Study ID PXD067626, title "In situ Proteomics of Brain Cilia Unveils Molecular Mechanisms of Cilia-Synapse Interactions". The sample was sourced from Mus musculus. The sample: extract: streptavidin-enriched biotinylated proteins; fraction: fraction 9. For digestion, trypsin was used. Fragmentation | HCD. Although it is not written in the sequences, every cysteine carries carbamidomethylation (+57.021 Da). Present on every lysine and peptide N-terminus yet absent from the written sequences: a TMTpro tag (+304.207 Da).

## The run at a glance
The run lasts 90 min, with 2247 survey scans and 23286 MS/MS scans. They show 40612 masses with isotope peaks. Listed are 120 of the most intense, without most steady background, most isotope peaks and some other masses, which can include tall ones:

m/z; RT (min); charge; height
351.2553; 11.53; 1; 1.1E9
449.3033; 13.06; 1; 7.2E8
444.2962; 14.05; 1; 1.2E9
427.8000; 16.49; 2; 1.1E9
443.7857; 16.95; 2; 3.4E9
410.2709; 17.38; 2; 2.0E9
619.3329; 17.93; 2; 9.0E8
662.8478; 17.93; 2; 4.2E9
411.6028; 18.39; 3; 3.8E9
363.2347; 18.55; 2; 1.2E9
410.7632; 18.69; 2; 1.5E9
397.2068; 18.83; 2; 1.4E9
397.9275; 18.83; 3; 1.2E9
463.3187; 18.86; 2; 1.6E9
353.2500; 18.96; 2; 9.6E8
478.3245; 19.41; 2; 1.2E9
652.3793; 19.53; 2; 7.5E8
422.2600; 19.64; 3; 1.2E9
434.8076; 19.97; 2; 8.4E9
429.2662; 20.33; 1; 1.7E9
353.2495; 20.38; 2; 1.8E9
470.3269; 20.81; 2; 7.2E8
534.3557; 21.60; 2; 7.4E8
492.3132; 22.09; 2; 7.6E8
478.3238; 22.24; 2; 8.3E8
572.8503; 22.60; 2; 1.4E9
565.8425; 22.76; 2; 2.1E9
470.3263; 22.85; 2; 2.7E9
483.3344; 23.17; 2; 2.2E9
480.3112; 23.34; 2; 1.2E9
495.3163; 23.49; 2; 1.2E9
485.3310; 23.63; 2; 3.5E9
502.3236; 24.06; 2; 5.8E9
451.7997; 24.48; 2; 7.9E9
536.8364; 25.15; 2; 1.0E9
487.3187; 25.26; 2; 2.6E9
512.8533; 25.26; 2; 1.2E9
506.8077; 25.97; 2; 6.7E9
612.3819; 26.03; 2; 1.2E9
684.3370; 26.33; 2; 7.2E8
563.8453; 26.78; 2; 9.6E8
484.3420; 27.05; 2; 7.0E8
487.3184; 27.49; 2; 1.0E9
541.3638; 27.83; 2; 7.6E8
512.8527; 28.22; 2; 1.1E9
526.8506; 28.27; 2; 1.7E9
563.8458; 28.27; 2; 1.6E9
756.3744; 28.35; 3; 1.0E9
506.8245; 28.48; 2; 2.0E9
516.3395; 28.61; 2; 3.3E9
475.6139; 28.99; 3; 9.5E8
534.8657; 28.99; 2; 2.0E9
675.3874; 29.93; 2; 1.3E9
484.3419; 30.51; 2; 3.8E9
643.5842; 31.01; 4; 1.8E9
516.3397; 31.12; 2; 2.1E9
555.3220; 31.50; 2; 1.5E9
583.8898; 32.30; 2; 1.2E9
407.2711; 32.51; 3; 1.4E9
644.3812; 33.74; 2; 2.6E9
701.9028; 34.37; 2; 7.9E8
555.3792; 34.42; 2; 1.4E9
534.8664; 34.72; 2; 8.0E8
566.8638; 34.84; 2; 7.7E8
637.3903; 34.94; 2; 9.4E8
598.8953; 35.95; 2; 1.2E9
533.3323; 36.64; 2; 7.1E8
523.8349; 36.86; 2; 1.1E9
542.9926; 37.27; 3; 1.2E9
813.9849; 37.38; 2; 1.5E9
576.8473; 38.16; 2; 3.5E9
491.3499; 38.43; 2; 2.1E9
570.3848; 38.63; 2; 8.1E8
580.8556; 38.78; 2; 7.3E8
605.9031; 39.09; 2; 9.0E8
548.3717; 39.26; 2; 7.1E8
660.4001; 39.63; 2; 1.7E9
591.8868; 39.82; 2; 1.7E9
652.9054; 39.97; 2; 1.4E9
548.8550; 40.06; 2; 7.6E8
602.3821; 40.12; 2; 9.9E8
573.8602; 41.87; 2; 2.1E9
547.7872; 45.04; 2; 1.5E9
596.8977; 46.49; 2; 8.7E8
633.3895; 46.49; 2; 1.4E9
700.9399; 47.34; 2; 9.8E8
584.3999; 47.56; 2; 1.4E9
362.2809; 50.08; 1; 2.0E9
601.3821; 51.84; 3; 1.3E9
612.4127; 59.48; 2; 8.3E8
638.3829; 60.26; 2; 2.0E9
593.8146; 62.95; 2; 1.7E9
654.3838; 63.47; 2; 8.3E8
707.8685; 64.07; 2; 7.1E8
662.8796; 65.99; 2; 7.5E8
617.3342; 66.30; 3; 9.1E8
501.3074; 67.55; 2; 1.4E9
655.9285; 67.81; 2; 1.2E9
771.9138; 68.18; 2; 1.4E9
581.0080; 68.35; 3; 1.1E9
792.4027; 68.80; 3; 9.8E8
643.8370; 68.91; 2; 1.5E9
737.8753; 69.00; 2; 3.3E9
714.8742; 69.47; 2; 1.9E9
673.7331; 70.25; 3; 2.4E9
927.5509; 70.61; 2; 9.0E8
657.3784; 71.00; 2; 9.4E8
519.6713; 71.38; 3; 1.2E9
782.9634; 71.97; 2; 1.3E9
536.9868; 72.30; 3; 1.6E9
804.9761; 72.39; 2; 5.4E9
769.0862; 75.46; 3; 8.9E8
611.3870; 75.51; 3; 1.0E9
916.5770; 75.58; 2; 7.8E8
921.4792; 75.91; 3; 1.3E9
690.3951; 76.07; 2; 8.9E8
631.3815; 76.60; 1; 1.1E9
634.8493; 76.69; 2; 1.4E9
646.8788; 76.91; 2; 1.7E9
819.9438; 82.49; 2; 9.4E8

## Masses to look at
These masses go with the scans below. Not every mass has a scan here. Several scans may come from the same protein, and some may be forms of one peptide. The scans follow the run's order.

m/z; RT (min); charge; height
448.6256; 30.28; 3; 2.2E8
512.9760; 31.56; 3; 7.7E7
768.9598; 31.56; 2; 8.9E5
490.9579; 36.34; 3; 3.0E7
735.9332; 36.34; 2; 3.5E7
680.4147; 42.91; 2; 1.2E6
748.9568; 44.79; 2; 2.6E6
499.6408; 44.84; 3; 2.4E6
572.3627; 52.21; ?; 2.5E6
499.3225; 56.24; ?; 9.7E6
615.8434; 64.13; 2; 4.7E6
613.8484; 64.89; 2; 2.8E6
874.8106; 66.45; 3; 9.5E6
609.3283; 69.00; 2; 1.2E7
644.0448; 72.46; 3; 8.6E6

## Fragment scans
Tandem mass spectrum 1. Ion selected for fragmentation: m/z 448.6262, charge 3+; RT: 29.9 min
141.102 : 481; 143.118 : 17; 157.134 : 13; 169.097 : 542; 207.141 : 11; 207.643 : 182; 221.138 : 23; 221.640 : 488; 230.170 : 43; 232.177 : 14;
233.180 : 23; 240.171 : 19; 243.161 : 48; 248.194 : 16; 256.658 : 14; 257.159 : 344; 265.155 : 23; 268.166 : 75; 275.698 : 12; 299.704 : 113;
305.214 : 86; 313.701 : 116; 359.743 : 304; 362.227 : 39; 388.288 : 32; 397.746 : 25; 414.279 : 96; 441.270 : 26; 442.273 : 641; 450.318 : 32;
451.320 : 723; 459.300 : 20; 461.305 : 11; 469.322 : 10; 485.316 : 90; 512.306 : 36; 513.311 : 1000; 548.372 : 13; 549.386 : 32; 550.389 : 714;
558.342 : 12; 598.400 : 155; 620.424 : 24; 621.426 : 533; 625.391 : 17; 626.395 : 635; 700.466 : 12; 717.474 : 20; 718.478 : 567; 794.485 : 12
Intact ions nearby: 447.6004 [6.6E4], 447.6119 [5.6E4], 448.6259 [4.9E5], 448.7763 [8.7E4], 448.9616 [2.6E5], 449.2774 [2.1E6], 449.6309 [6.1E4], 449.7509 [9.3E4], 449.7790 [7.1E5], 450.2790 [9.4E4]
Candidate: HALPAVK - 0.99
From: Calcium-dependent secretion activator 1 (Cadps, Q80TJ1)
Assigned peaks: 451.320 -> y1, 550.389 -> y2, 275.698 -> y2^2, 621.426 -> y3, 718.478 -> y4, 359.743 -> y4^2, 442.273 -> b1, 221.640 -> b1^2, 513.311 -> b2, 257.159 -> b2^2, 626.395 -> b3, 313.701 -> b3^2, 362.227 -> b4^2, 794.485 -> b5, 397.746 -> b5^2, 700.466 -> y4-H2O, 414.279 -> a1, 485.316 -> a2, 598.400 -> a3, 141.102 -> internal-PA-CO, 169.097 -> internal-PA, 268.166 -> internal-PAV, 305.214 -> cleaved tag

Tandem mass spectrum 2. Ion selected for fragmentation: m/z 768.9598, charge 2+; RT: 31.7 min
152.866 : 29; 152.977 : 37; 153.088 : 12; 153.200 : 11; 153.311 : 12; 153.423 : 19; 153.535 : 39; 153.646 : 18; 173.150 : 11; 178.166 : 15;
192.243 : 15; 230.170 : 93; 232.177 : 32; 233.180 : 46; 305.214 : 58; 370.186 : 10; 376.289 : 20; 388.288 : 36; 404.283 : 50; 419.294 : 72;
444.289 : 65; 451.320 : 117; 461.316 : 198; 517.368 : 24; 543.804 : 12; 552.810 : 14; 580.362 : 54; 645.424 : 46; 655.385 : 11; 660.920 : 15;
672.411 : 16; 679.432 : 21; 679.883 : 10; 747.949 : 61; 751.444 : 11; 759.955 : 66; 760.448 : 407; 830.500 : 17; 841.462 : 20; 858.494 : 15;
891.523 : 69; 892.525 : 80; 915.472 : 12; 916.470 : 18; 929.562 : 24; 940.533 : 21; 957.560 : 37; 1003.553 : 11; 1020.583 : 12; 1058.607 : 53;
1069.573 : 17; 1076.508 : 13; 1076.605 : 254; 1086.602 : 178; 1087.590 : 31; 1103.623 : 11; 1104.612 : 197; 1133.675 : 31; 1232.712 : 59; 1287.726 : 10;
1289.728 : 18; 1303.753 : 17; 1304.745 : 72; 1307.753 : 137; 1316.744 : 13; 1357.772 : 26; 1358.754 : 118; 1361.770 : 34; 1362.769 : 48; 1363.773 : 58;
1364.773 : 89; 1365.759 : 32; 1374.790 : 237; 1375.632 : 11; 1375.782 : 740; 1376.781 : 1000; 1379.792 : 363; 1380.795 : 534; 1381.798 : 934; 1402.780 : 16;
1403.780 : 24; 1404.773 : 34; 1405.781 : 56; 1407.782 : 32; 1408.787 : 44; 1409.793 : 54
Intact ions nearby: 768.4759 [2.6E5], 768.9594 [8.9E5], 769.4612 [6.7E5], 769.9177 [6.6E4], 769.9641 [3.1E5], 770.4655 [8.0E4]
Candidate: RPGGWVEK - 0.98
From: Sodium/potassium-transporting ATPase subunit alpha-1 (Atp1a1, Q8VDN2)
Assigned peaks: 451.320 -> y1, 580.362 -> y2, 679.432 -> y3, 1076.605 -> y7, 461.316 -> b1, 672.411 -> b4, 858.494 -> b5, 957.560 -> b6, 1086.602 -> b7, 543.804 -> b7^2, 655.385 -> b4-NH3, 841.462 -> b5-NH3, 940.533 -> b6-NH3, 1069.573 -> b7-NH3, 830.500 -> a5, 929.562 -> a6, 1058.607 -> a7, 759.955 -> precursor-H2O^2, 760.448 -> precursor-NH3^2, 305.214 -> cleaved tag

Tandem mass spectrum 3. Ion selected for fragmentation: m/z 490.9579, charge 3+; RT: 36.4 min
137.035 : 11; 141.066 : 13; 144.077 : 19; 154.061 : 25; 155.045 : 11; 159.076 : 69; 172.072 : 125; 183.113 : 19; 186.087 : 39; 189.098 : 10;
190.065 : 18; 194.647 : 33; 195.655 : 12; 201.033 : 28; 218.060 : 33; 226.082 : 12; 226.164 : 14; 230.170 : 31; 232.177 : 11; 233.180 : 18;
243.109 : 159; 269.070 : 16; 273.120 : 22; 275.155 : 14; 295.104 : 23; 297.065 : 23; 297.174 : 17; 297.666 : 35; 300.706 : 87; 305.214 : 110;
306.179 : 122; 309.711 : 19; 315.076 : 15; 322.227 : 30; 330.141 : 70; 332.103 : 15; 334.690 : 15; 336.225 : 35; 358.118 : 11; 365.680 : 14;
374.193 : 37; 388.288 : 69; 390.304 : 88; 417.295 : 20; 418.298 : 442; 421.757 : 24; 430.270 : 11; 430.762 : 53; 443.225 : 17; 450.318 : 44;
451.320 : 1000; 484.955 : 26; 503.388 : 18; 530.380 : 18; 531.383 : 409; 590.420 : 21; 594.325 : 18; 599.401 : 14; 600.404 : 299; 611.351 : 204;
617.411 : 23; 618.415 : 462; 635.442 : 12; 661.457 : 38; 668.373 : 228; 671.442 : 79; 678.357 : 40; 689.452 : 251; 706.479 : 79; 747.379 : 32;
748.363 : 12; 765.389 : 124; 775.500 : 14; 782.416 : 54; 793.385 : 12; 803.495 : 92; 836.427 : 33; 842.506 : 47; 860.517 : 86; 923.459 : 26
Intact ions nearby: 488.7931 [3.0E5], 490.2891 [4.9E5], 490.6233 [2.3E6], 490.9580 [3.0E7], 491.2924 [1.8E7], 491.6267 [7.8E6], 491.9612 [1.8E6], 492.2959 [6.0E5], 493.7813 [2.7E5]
Candidate: IISANGCK - 0.99
From: Sodium/potassium-transporting ATPase subunit alpha-1 (Atp1a1, Q8VDN2)
Assigned peaks: 451.320 -> y1, 226.164 -> y1^2, 611.351 -> y2, 306.179 -> y2^2, 668.373 -> y3, 334.690 -> y3^2, 782.416 -> y4, 418.298 -> b1, 531.383 -> b2, 618.415 -> b3, 689.452 -> b4, 803.495 -> b5, 860.517 -> b6, 594.325 -> y2-NH3, 297.666 -> y2-NH3^2, 765.389 -> y4-NH3, 836.427 -> y5-NH3, 923.459 -> y6-NH3, 600.404 -> b3-H2O, 671.442 -> b4-H2O, 842.506 -> b6-H2O, 390.304 -> a1, 503.388 -> a2, 590.420 -> a3, 661.457 -> a4, 775.500 -> a5, 484.955 -> precursor-H2O^3, 141.066 -> internal-SA-H2O, 144.077 -> internal-NG-CO, 159.076 -> internal-SA, 172.072 -> internal-NG, 186.087 -> internal-AN, 190.065 -> internal-GC-CO, 218.060 -> internal-GC, 243.109 -> internal-ANG, 273.120 -> internal-SAN, 330.141 -> internal-SANG, 332.103 -> internal-NGC, 305.214 -> cleaved tag

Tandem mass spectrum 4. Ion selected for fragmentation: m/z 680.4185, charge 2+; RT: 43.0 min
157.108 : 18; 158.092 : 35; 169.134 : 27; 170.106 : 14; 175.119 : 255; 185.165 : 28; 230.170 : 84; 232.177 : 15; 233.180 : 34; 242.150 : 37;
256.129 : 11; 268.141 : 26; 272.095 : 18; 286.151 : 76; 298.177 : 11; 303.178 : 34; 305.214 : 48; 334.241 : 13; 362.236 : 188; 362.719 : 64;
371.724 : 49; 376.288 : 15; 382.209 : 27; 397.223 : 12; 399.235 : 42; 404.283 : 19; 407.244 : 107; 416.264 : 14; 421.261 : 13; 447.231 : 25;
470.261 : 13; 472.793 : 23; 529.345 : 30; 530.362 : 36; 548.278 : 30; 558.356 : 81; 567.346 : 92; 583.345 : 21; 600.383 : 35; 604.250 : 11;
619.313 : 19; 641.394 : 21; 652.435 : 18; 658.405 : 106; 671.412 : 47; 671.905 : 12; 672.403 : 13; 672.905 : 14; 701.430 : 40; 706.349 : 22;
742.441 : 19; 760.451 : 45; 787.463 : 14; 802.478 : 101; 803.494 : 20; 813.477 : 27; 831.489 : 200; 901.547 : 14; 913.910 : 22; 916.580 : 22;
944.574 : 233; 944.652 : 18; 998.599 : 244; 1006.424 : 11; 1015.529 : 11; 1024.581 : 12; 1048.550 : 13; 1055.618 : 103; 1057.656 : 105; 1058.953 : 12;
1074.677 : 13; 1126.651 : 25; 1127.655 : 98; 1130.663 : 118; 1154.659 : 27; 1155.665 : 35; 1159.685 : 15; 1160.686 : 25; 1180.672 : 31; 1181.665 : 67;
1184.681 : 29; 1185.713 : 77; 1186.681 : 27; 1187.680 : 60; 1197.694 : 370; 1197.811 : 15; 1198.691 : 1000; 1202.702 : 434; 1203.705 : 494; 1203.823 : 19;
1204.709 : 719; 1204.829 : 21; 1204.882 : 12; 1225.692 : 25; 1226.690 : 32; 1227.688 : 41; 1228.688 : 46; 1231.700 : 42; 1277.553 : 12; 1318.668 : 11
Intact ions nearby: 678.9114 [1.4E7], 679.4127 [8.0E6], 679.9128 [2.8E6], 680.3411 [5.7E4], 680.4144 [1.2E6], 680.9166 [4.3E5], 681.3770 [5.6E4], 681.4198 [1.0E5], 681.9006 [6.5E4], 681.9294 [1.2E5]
Candidate: GPVTTAIIQR - 0.99
From: Translation initiation factor IF-2, mitochondrial (Mtif2, Q91YJ5)
Assigned peaks: 175.119 -> y1, 303.178 -> y2, 416.264 -> y3, 529.345 -> y4, 600.383 -> y5, 701.430 -> y6, 802.478 -> y7, 901.547 -> y8, 998.599 -> y9, 362.236 -> b1, 558.356 -> b3, 760.451 -> b5, 831.489 -> b6, 944.574 -> b7, 1057.656 -> b8, 1185.713 -> b9, 157.108 -> y1-H2O, 158.092 -> y1-NH3, 286.151 -> y2-NH3, 399.235 -> y3-NH3, 641.394 -> b4-H2O, 742.441 -> b5-H2O, 813.477 -> b6-H2O, 334.241 -> a1, 530.362 -> a3, 803.494 -> a6, 916.580 -> a7, 671.412 -> precursor-H2O^2, 671.905 -> precursor-NH3^2, 298.177 -> internal-PVT, 470.261 -> internal-PVTTA, 583.345 -> internal-PVTTAI, 305.214 -> cleaved tag, 672.403 -> precursor-NH3^2 M+1, 672.905 -> precursor-NH3^2 M+2

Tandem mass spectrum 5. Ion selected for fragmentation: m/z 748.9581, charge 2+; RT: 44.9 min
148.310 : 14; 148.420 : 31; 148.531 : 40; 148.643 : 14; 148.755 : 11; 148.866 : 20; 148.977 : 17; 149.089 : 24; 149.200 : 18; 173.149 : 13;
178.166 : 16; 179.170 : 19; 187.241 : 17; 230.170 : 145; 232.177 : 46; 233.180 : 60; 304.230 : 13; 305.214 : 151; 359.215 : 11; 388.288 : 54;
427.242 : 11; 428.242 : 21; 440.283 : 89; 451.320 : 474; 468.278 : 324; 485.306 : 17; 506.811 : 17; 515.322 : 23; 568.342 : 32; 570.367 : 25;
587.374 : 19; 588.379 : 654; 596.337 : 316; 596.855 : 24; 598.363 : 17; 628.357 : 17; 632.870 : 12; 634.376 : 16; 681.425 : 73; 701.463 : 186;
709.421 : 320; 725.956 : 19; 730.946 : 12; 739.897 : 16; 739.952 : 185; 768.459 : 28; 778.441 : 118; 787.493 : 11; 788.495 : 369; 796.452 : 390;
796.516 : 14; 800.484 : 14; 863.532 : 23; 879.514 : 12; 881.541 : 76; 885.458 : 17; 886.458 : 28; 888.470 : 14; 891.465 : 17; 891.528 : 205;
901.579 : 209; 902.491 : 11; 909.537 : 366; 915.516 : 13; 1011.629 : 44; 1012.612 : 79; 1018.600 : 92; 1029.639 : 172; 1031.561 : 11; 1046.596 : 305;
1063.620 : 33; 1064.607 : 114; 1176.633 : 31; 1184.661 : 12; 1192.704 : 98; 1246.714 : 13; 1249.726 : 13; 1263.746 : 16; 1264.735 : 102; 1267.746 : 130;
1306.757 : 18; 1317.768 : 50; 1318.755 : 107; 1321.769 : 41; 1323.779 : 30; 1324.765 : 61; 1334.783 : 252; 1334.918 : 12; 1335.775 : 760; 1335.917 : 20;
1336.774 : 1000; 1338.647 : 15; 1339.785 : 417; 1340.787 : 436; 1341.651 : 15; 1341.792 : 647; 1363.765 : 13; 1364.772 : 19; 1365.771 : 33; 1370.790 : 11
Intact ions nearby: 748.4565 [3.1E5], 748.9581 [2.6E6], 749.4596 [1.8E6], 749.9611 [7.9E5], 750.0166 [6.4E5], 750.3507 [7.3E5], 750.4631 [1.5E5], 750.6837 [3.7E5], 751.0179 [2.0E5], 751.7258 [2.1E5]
Candidate: YQLSIHK - 0.99
From: Sodium/potassium-transporting ATPase subunit alpha-1 (Atp1a1, Q8VDN2)
Assigned peaks: 451.320 -> y1, 588.379 -> y2, 701.463 -> y3, 788.495 -> y4, 901.579 -> y5, 1029.639 -> y6, 515.322 -> y6^2, 468.278 -> b1, 596.337 -> b2, 709.421 -> b3, 796.452 -> b4, 909.537 -> b5, 1046.596 -> b6, 570.367 -> y2-H2O, 1011.629 -> y6-H2O, 1012.612 -> y6-NH3, 506.811 -> y6-NH3^2, 778.441 -> b4-H2O, 891.528 -> b5-H2O, 440.283 -> a1, 568.342 -> a2, 681.425 -> a3, 768.459 -> a4, 881.541 -> a5, 1018.600 -> a6, 739.952 -> precursor-H2O^2, 305.214 -> cleaved tag

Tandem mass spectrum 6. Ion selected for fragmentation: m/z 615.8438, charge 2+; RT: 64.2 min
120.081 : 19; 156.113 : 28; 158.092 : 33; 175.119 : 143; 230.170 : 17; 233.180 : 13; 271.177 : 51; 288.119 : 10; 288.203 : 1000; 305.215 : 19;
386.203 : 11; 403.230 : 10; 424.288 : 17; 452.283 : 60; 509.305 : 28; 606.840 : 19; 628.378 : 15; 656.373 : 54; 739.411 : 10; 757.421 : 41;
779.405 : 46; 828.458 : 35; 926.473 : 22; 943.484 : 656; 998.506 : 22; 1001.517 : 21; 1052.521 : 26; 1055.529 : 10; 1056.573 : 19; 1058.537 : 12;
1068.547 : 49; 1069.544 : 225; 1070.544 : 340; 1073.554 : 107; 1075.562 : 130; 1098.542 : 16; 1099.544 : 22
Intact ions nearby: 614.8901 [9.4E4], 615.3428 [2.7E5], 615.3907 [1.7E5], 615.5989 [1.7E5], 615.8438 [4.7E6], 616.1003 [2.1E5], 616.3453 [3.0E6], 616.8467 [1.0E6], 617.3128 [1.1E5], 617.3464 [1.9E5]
Candidate: FGFTADLR - 0.99
From: Elongation factor 2 (Eef2, P58252)
Assigned peaks: 175.119 -> y1, 288.203 -> y2, 403.230 -> y3, 779.405 -> y7, 452.283 -> b1, 509.305 -> b2, 656.373 -> b3, 757.421 -> b4, 828.458 -> b5, 943.484 -> b6, 1056.573 -> b7, 158.092 -> y1-NH3, 271.177 -> y2-NH3, 386.203 -> y3-NH3, 739.411 -> b4-H2O, 424.288 -> a1, 628.378 -> a3, 606.840 -> precursor-H2O^2, 288.119 -> internal-TAD, 120.081 -> imm(F), 305.215 -> cleaved tag

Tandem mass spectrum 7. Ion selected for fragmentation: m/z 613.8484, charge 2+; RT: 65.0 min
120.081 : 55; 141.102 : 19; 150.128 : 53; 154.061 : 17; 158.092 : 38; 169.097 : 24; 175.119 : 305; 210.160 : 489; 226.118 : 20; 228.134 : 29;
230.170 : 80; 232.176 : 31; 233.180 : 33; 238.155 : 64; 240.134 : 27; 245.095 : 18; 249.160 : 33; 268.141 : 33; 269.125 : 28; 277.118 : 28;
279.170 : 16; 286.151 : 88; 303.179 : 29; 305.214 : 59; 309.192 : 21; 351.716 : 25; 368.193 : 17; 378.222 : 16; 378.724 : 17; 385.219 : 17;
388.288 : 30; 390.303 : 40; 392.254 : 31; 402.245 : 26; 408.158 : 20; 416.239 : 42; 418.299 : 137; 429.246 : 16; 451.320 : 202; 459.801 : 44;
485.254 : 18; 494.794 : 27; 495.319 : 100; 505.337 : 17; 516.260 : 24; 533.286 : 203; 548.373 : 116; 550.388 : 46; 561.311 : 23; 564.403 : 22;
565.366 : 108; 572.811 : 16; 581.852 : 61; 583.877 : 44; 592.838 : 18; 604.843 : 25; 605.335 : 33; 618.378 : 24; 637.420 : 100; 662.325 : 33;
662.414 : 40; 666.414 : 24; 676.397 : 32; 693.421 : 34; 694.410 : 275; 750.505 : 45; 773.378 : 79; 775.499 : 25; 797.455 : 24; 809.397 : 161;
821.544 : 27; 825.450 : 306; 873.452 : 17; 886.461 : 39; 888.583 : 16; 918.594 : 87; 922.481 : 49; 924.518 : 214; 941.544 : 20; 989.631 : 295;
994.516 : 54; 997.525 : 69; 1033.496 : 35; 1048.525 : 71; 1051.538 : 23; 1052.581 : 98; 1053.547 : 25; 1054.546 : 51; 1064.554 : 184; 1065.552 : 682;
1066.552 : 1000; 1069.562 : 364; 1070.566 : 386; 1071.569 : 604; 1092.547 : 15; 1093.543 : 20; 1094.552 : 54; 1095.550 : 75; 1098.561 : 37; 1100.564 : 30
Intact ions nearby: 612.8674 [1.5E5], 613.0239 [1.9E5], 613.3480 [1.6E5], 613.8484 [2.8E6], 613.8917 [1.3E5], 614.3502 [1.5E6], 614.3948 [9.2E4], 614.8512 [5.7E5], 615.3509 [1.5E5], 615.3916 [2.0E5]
Candidate: LFEMVQR - 0.99
From: Calcium-dependent secretion activator 1 (Cadps, Q80TJ1)
Assigned peaks: 175.119 -> y1, 303.179 -> y2, 402.245 -> y3, 533.286 -> y4, 662.325 -> y5, 809.397 -> y6, 418.299 -> b1, 565.366 -> b2, 694.410 -> b3, 825.450 -> b4, 924.518 -> b5, 1052.581 -> b6, 158.092 -> y1-NH3, 286.151 -> y2-NH3, 385.219 -> y3-NH3, 516.260 -> y4-NH3, 676.397 -> b3-H2O, 390.303 -> a1, 666.414 -> a3, 797.455 -> a4, 604.843 -> precursor-H2O^2, 605.335 -> precursor-NH3^2, 408.158 -> internal-FEM, 120.081 -> imm(F), 305.214 -> cleaved tag

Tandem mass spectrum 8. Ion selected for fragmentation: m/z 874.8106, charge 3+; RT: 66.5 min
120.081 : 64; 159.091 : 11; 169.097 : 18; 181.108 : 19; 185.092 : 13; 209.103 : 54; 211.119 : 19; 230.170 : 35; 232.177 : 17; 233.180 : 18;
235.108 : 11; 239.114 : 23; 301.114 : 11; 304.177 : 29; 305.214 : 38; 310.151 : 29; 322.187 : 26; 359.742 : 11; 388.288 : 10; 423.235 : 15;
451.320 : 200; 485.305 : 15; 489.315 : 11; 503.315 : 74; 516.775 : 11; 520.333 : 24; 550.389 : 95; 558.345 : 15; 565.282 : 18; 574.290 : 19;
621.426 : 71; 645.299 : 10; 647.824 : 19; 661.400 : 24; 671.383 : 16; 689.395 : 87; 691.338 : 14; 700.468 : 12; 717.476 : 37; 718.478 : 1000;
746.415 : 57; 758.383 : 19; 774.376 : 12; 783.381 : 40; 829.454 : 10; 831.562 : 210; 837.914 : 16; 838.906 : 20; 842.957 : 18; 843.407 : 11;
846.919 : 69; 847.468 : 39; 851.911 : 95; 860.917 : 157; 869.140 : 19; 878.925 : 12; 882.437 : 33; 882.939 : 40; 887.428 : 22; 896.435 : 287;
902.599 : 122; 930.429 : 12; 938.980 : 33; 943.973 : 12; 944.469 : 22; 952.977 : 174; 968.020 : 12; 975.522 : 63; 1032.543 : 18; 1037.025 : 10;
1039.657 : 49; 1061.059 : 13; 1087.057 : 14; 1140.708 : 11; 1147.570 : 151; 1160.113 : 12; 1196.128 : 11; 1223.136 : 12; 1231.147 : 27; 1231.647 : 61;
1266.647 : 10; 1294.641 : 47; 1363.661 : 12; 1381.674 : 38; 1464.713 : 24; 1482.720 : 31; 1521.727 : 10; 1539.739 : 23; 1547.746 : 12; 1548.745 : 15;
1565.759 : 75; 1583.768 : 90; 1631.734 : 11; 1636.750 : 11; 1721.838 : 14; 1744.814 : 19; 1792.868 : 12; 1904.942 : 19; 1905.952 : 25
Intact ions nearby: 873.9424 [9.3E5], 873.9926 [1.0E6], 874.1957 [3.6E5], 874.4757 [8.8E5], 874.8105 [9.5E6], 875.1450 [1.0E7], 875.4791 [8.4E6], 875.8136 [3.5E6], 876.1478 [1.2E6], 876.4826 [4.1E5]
Against scan 1, the neutral mass is about 1278.55 Da heavier. Shared peaks include that scan's y1, y2, y3, y4 and y4^2. Shifted by that mass, divided by the ion's charge: that scan's b1^2 to 860.917 (b13^2 here), b2^2 to 896.435 (b14^2 here), b3 to 1904.942 (b15 here), b3^2 to 952.977 (b15^2 here), b5^2 to 1037.025 (b17^2 here).
Candidate: PTWGTQGDFSTTHALPAVK - 0.99
From: Calcium-dependent secretion activator 1 (Cadps, Q80TJ1)
Assigned peaks: 451.320 -> y1, 550.389 -> y2, 621.426 -> y3, 718.478 -> y4, 359.742 -> y4^2, 831.562 -> y5, 902.599 -> y6, 1039.657 -> y7, 520.333 -> y7^2, 1140.708 -> y8, 503.315 -> b2, 689.395 -> b3, 746.415 -> b4, 847.468 -> b5, 975.522 -> b6, 1032.543 -> b7, 1147.570 -> b8, 1294.641 -> b9, 1381.674 -> b10, 1482.720 -> b11, 1583.768 -> b12, 860.917 -> b13^2, 896.435 -> b14^2, 1904.942 -> b15, 952.977 -> b15^2, 1037.025 -> b17^2, 700.468 -> y4-H2O, 485.305 -> b2-H2O, 671.383 -> b3-H2O, 829.454 -> b5-H2O, 1363.661 -> b10-H2O, 1464.713 -> b11-H2O, 1565.759 -> b12-H2O, 851.911 -> b13-H2O^2, 887.428 -> b14-H2O^2, 943.973 -> b15-H2O^2, 944.469 -> b15-NH3^2, 661.400 -> a3, 1266.647 -> a9, 869.140 -> precursor-NH3^3, 169.097 -> internal-PA, 181.108 -> internal-HA-CO, 209.103 -> internal-HA, 211.119 -> internal-TH-CO, 235.108 -> internal-FS, 239.114 -> internal-TH, 301.114 -> internal-QGD, 310.151 -> internal-THA, 322.187 -> internal-HAL, 423.235 -> internal-THAL, 120.081 -> imm(F), 159.091 -> imm(W), 305.214 -> cleaved tag, 1905.952 -> b15 M+1

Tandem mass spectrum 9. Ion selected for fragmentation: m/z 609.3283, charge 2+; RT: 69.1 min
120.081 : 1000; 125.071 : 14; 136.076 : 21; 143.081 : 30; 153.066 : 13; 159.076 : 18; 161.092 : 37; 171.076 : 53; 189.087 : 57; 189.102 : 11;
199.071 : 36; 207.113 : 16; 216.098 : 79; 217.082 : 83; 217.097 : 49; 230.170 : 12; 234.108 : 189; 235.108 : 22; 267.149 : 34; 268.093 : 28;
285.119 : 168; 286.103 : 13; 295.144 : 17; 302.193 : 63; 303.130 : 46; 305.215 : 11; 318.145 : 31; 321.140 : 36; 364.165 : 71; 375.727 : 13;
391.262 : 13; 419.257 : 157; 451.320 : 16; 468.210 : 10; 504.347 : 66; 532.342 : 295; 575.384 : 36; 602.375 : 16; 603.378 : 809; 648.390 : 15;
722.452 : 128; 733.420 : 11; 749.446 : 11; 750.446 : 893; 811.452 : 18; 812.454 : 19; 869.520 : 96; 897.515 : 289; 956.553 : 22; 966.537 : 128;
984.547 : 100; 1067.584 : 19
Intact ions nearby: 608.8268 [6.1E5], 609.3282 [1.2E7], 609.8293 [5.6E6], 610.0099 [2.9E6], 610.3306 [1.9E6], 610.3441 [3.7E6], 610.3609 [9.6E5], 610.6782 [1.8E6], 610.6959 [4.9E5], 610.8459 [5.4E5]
Candidate: NIAFFSTN - 0.99
From: Sodium/potassium-transporting ATPase subunit alpha-1 (Atp1a1, Q8VDN2)
Assigned peaks: 234.108 -> y2, 321.140 -> y3, 468.210 -> y4, 419.257 -> b1, 532.342 -> b2, 603.378 -> b3, 750.446 -> b4, 897.515 -> b5, 984.547 -> b6, 216.098 -> y2-H2O, 217.082 -> y2-NH3, 303.130 -> y3-H2O, 733.420 -> b4-NH3, 966.537 -> b6-H2O, 1067.584 -> b7-H2O, 391.262 -> a1, 504.347 -> a2, 575.384 -> a3, 722.452 -> a4, 869.520 -> a5, 956.553 -> a6, 161.092 -> internal-ST-CO, 171.076 -> internal-ST-H2O, 189.087 -> internal-ST, 207.113 -> internal-FS-CO, 217.097 -> internal-FS-H2O, 235.108 -> internal-FS, 267.149 -> internal-FF-CO, 295.144 -> internal-FF, 120.081 -> imm(F), 305.215 -> cleaved tag

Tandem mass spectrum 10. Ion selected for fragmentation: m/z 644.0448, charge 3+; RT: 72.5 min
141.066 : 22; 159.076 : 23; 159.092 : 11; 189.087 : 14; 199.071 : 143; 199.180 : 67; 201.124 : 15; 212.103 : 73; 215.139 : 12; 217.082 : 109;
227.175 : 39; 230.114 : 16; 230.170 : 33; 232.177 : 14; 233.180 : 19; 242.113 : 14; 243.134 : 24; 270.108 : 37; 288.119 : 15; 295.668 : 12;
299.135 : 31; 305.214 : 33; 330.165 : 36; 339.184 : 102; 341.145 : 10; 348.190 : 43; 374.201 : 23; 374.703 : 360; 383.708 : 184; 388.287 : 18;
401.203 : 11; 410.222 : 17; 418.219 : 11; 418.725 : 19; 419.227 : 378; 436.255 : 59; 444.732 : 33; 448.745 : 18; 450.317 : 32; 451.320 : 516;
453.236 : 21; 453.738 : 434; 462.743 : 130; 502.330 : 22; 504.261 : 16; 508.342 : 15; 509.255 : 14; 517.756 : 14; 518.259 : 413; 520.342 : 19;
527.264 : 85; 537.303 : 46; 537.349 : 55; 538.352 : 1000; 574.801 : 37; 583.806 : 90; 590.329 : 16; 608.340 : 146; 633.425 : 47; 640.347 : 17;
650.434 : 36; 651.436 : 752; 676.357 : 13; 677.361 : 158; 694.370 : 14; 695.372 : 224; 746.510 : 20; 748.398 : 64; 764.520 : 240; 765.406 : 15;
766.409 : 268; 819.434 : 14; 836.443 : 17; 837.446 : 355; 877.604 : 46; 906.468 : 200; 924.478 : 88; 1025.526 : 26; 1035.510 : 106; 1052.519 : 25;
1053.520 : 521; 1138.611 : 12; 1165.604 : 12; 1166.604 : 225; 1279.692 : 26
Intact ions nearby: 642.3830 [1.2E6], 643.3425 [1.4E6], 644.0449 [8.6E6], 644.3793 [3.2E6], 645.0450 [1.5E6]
Candidate: MTASAASELILSK - 0.99
From: Calcium-dependent secretion activator 1 (Cadps, Q80TJ1)
Assigned peaks: 451.320 -> y1, 538.352 -> y2, 651.436 -> y3, 764.520 -> y4, 877.604 -> y5, 436.255 -> b1, 537.303 -> b2, 608.340 -> b3, 695.372 -> b4, 766.409 -> b5, 837.446 -> b6, 924.478 -> b7, 1053.520 -> b8, 1166.604 -> b9, 1279.692 -> b10, 520.342 -> y2-H2O, 633.425 -> y3-H2O, 746.510 -> y4-H2O, 590.329 -> b3-H2O, 677.361 -> b4-H2O, 748.398 -> b5-H2O, 819.434 -> b6-H2O, 906.468 -> b7-H2O, 1035.510 -> b8-H2O, 1025.526 -> a8, 1138.611 -> a9, 141.066 -> internal-AS-H2O, 159.076 -> internal-AS, 189.087 -> internal-SE-CO, 199.071 -> internal-SE-H2O, 199.180 -> internal-LI-CO, 201.124 -> internal-LS, 212.103 -> internal-ASA-H2O, 215.139 -> internal-EL-CO, 217.082 -> internal-SE, 227.175 -> internal-LI, 230.114 -> internal-ASA, 243.134 -> internal-EL, 270.108 -> internal-ASE-H2O, 288.119 -> internal-ASE, 330.165 -> internal-SEL, 401.203 -> internal-ASEL, 305.214 -> cleaved tag

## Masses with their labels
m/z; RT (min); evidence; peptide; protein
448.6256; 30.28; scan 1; HALPAVK; Cadps
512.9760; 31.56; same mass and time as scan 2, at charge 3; RPGGWVEK; Atp1a1
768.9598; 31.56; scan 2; RPGGWVEK; Atp1a1
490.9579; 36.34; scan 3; IISANGCK; Atp1a1
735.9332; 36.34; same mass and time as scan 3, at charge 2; IISANGCK; Atp1a1
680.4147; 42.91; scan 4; GPVTTAIIQR; Mtif2
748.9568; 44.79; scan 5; YQLSIHK; Atp1a1
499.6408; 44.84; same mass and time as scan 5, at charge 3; YQLSIHK; Atp1a1
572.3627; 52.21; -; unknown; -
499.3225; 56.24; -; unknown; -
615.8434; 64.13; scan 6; FGFTADLR; Eef2
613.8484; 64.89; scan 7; LFEMVQR; Cadps
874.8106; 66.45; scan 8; PTWGTQGDFSTTHALPAVK; Cadps
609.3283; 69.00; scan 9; NIAFFSTN; Atp1a1
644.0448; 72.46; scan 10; MTASAASELILSK; Cadps

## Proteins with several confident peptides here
- Scans 1, 7, 8 and 10: 4 peptides of Calcium-dependent secretion activator 1 (Cadps, Q80TJ1). These scans cover residues 256-268, 439-457 and 683-689 of its 1355 residues.
- Scans 2, 3, 5 and 9: 4 peptides of Sodium/potassium-transporting ATPase subunit alpha-1 (Atp1a1, Q8VDN2). These scans cover residues 205-212, 241-248, 488-494 and 1012-1019 of its 1023 residues.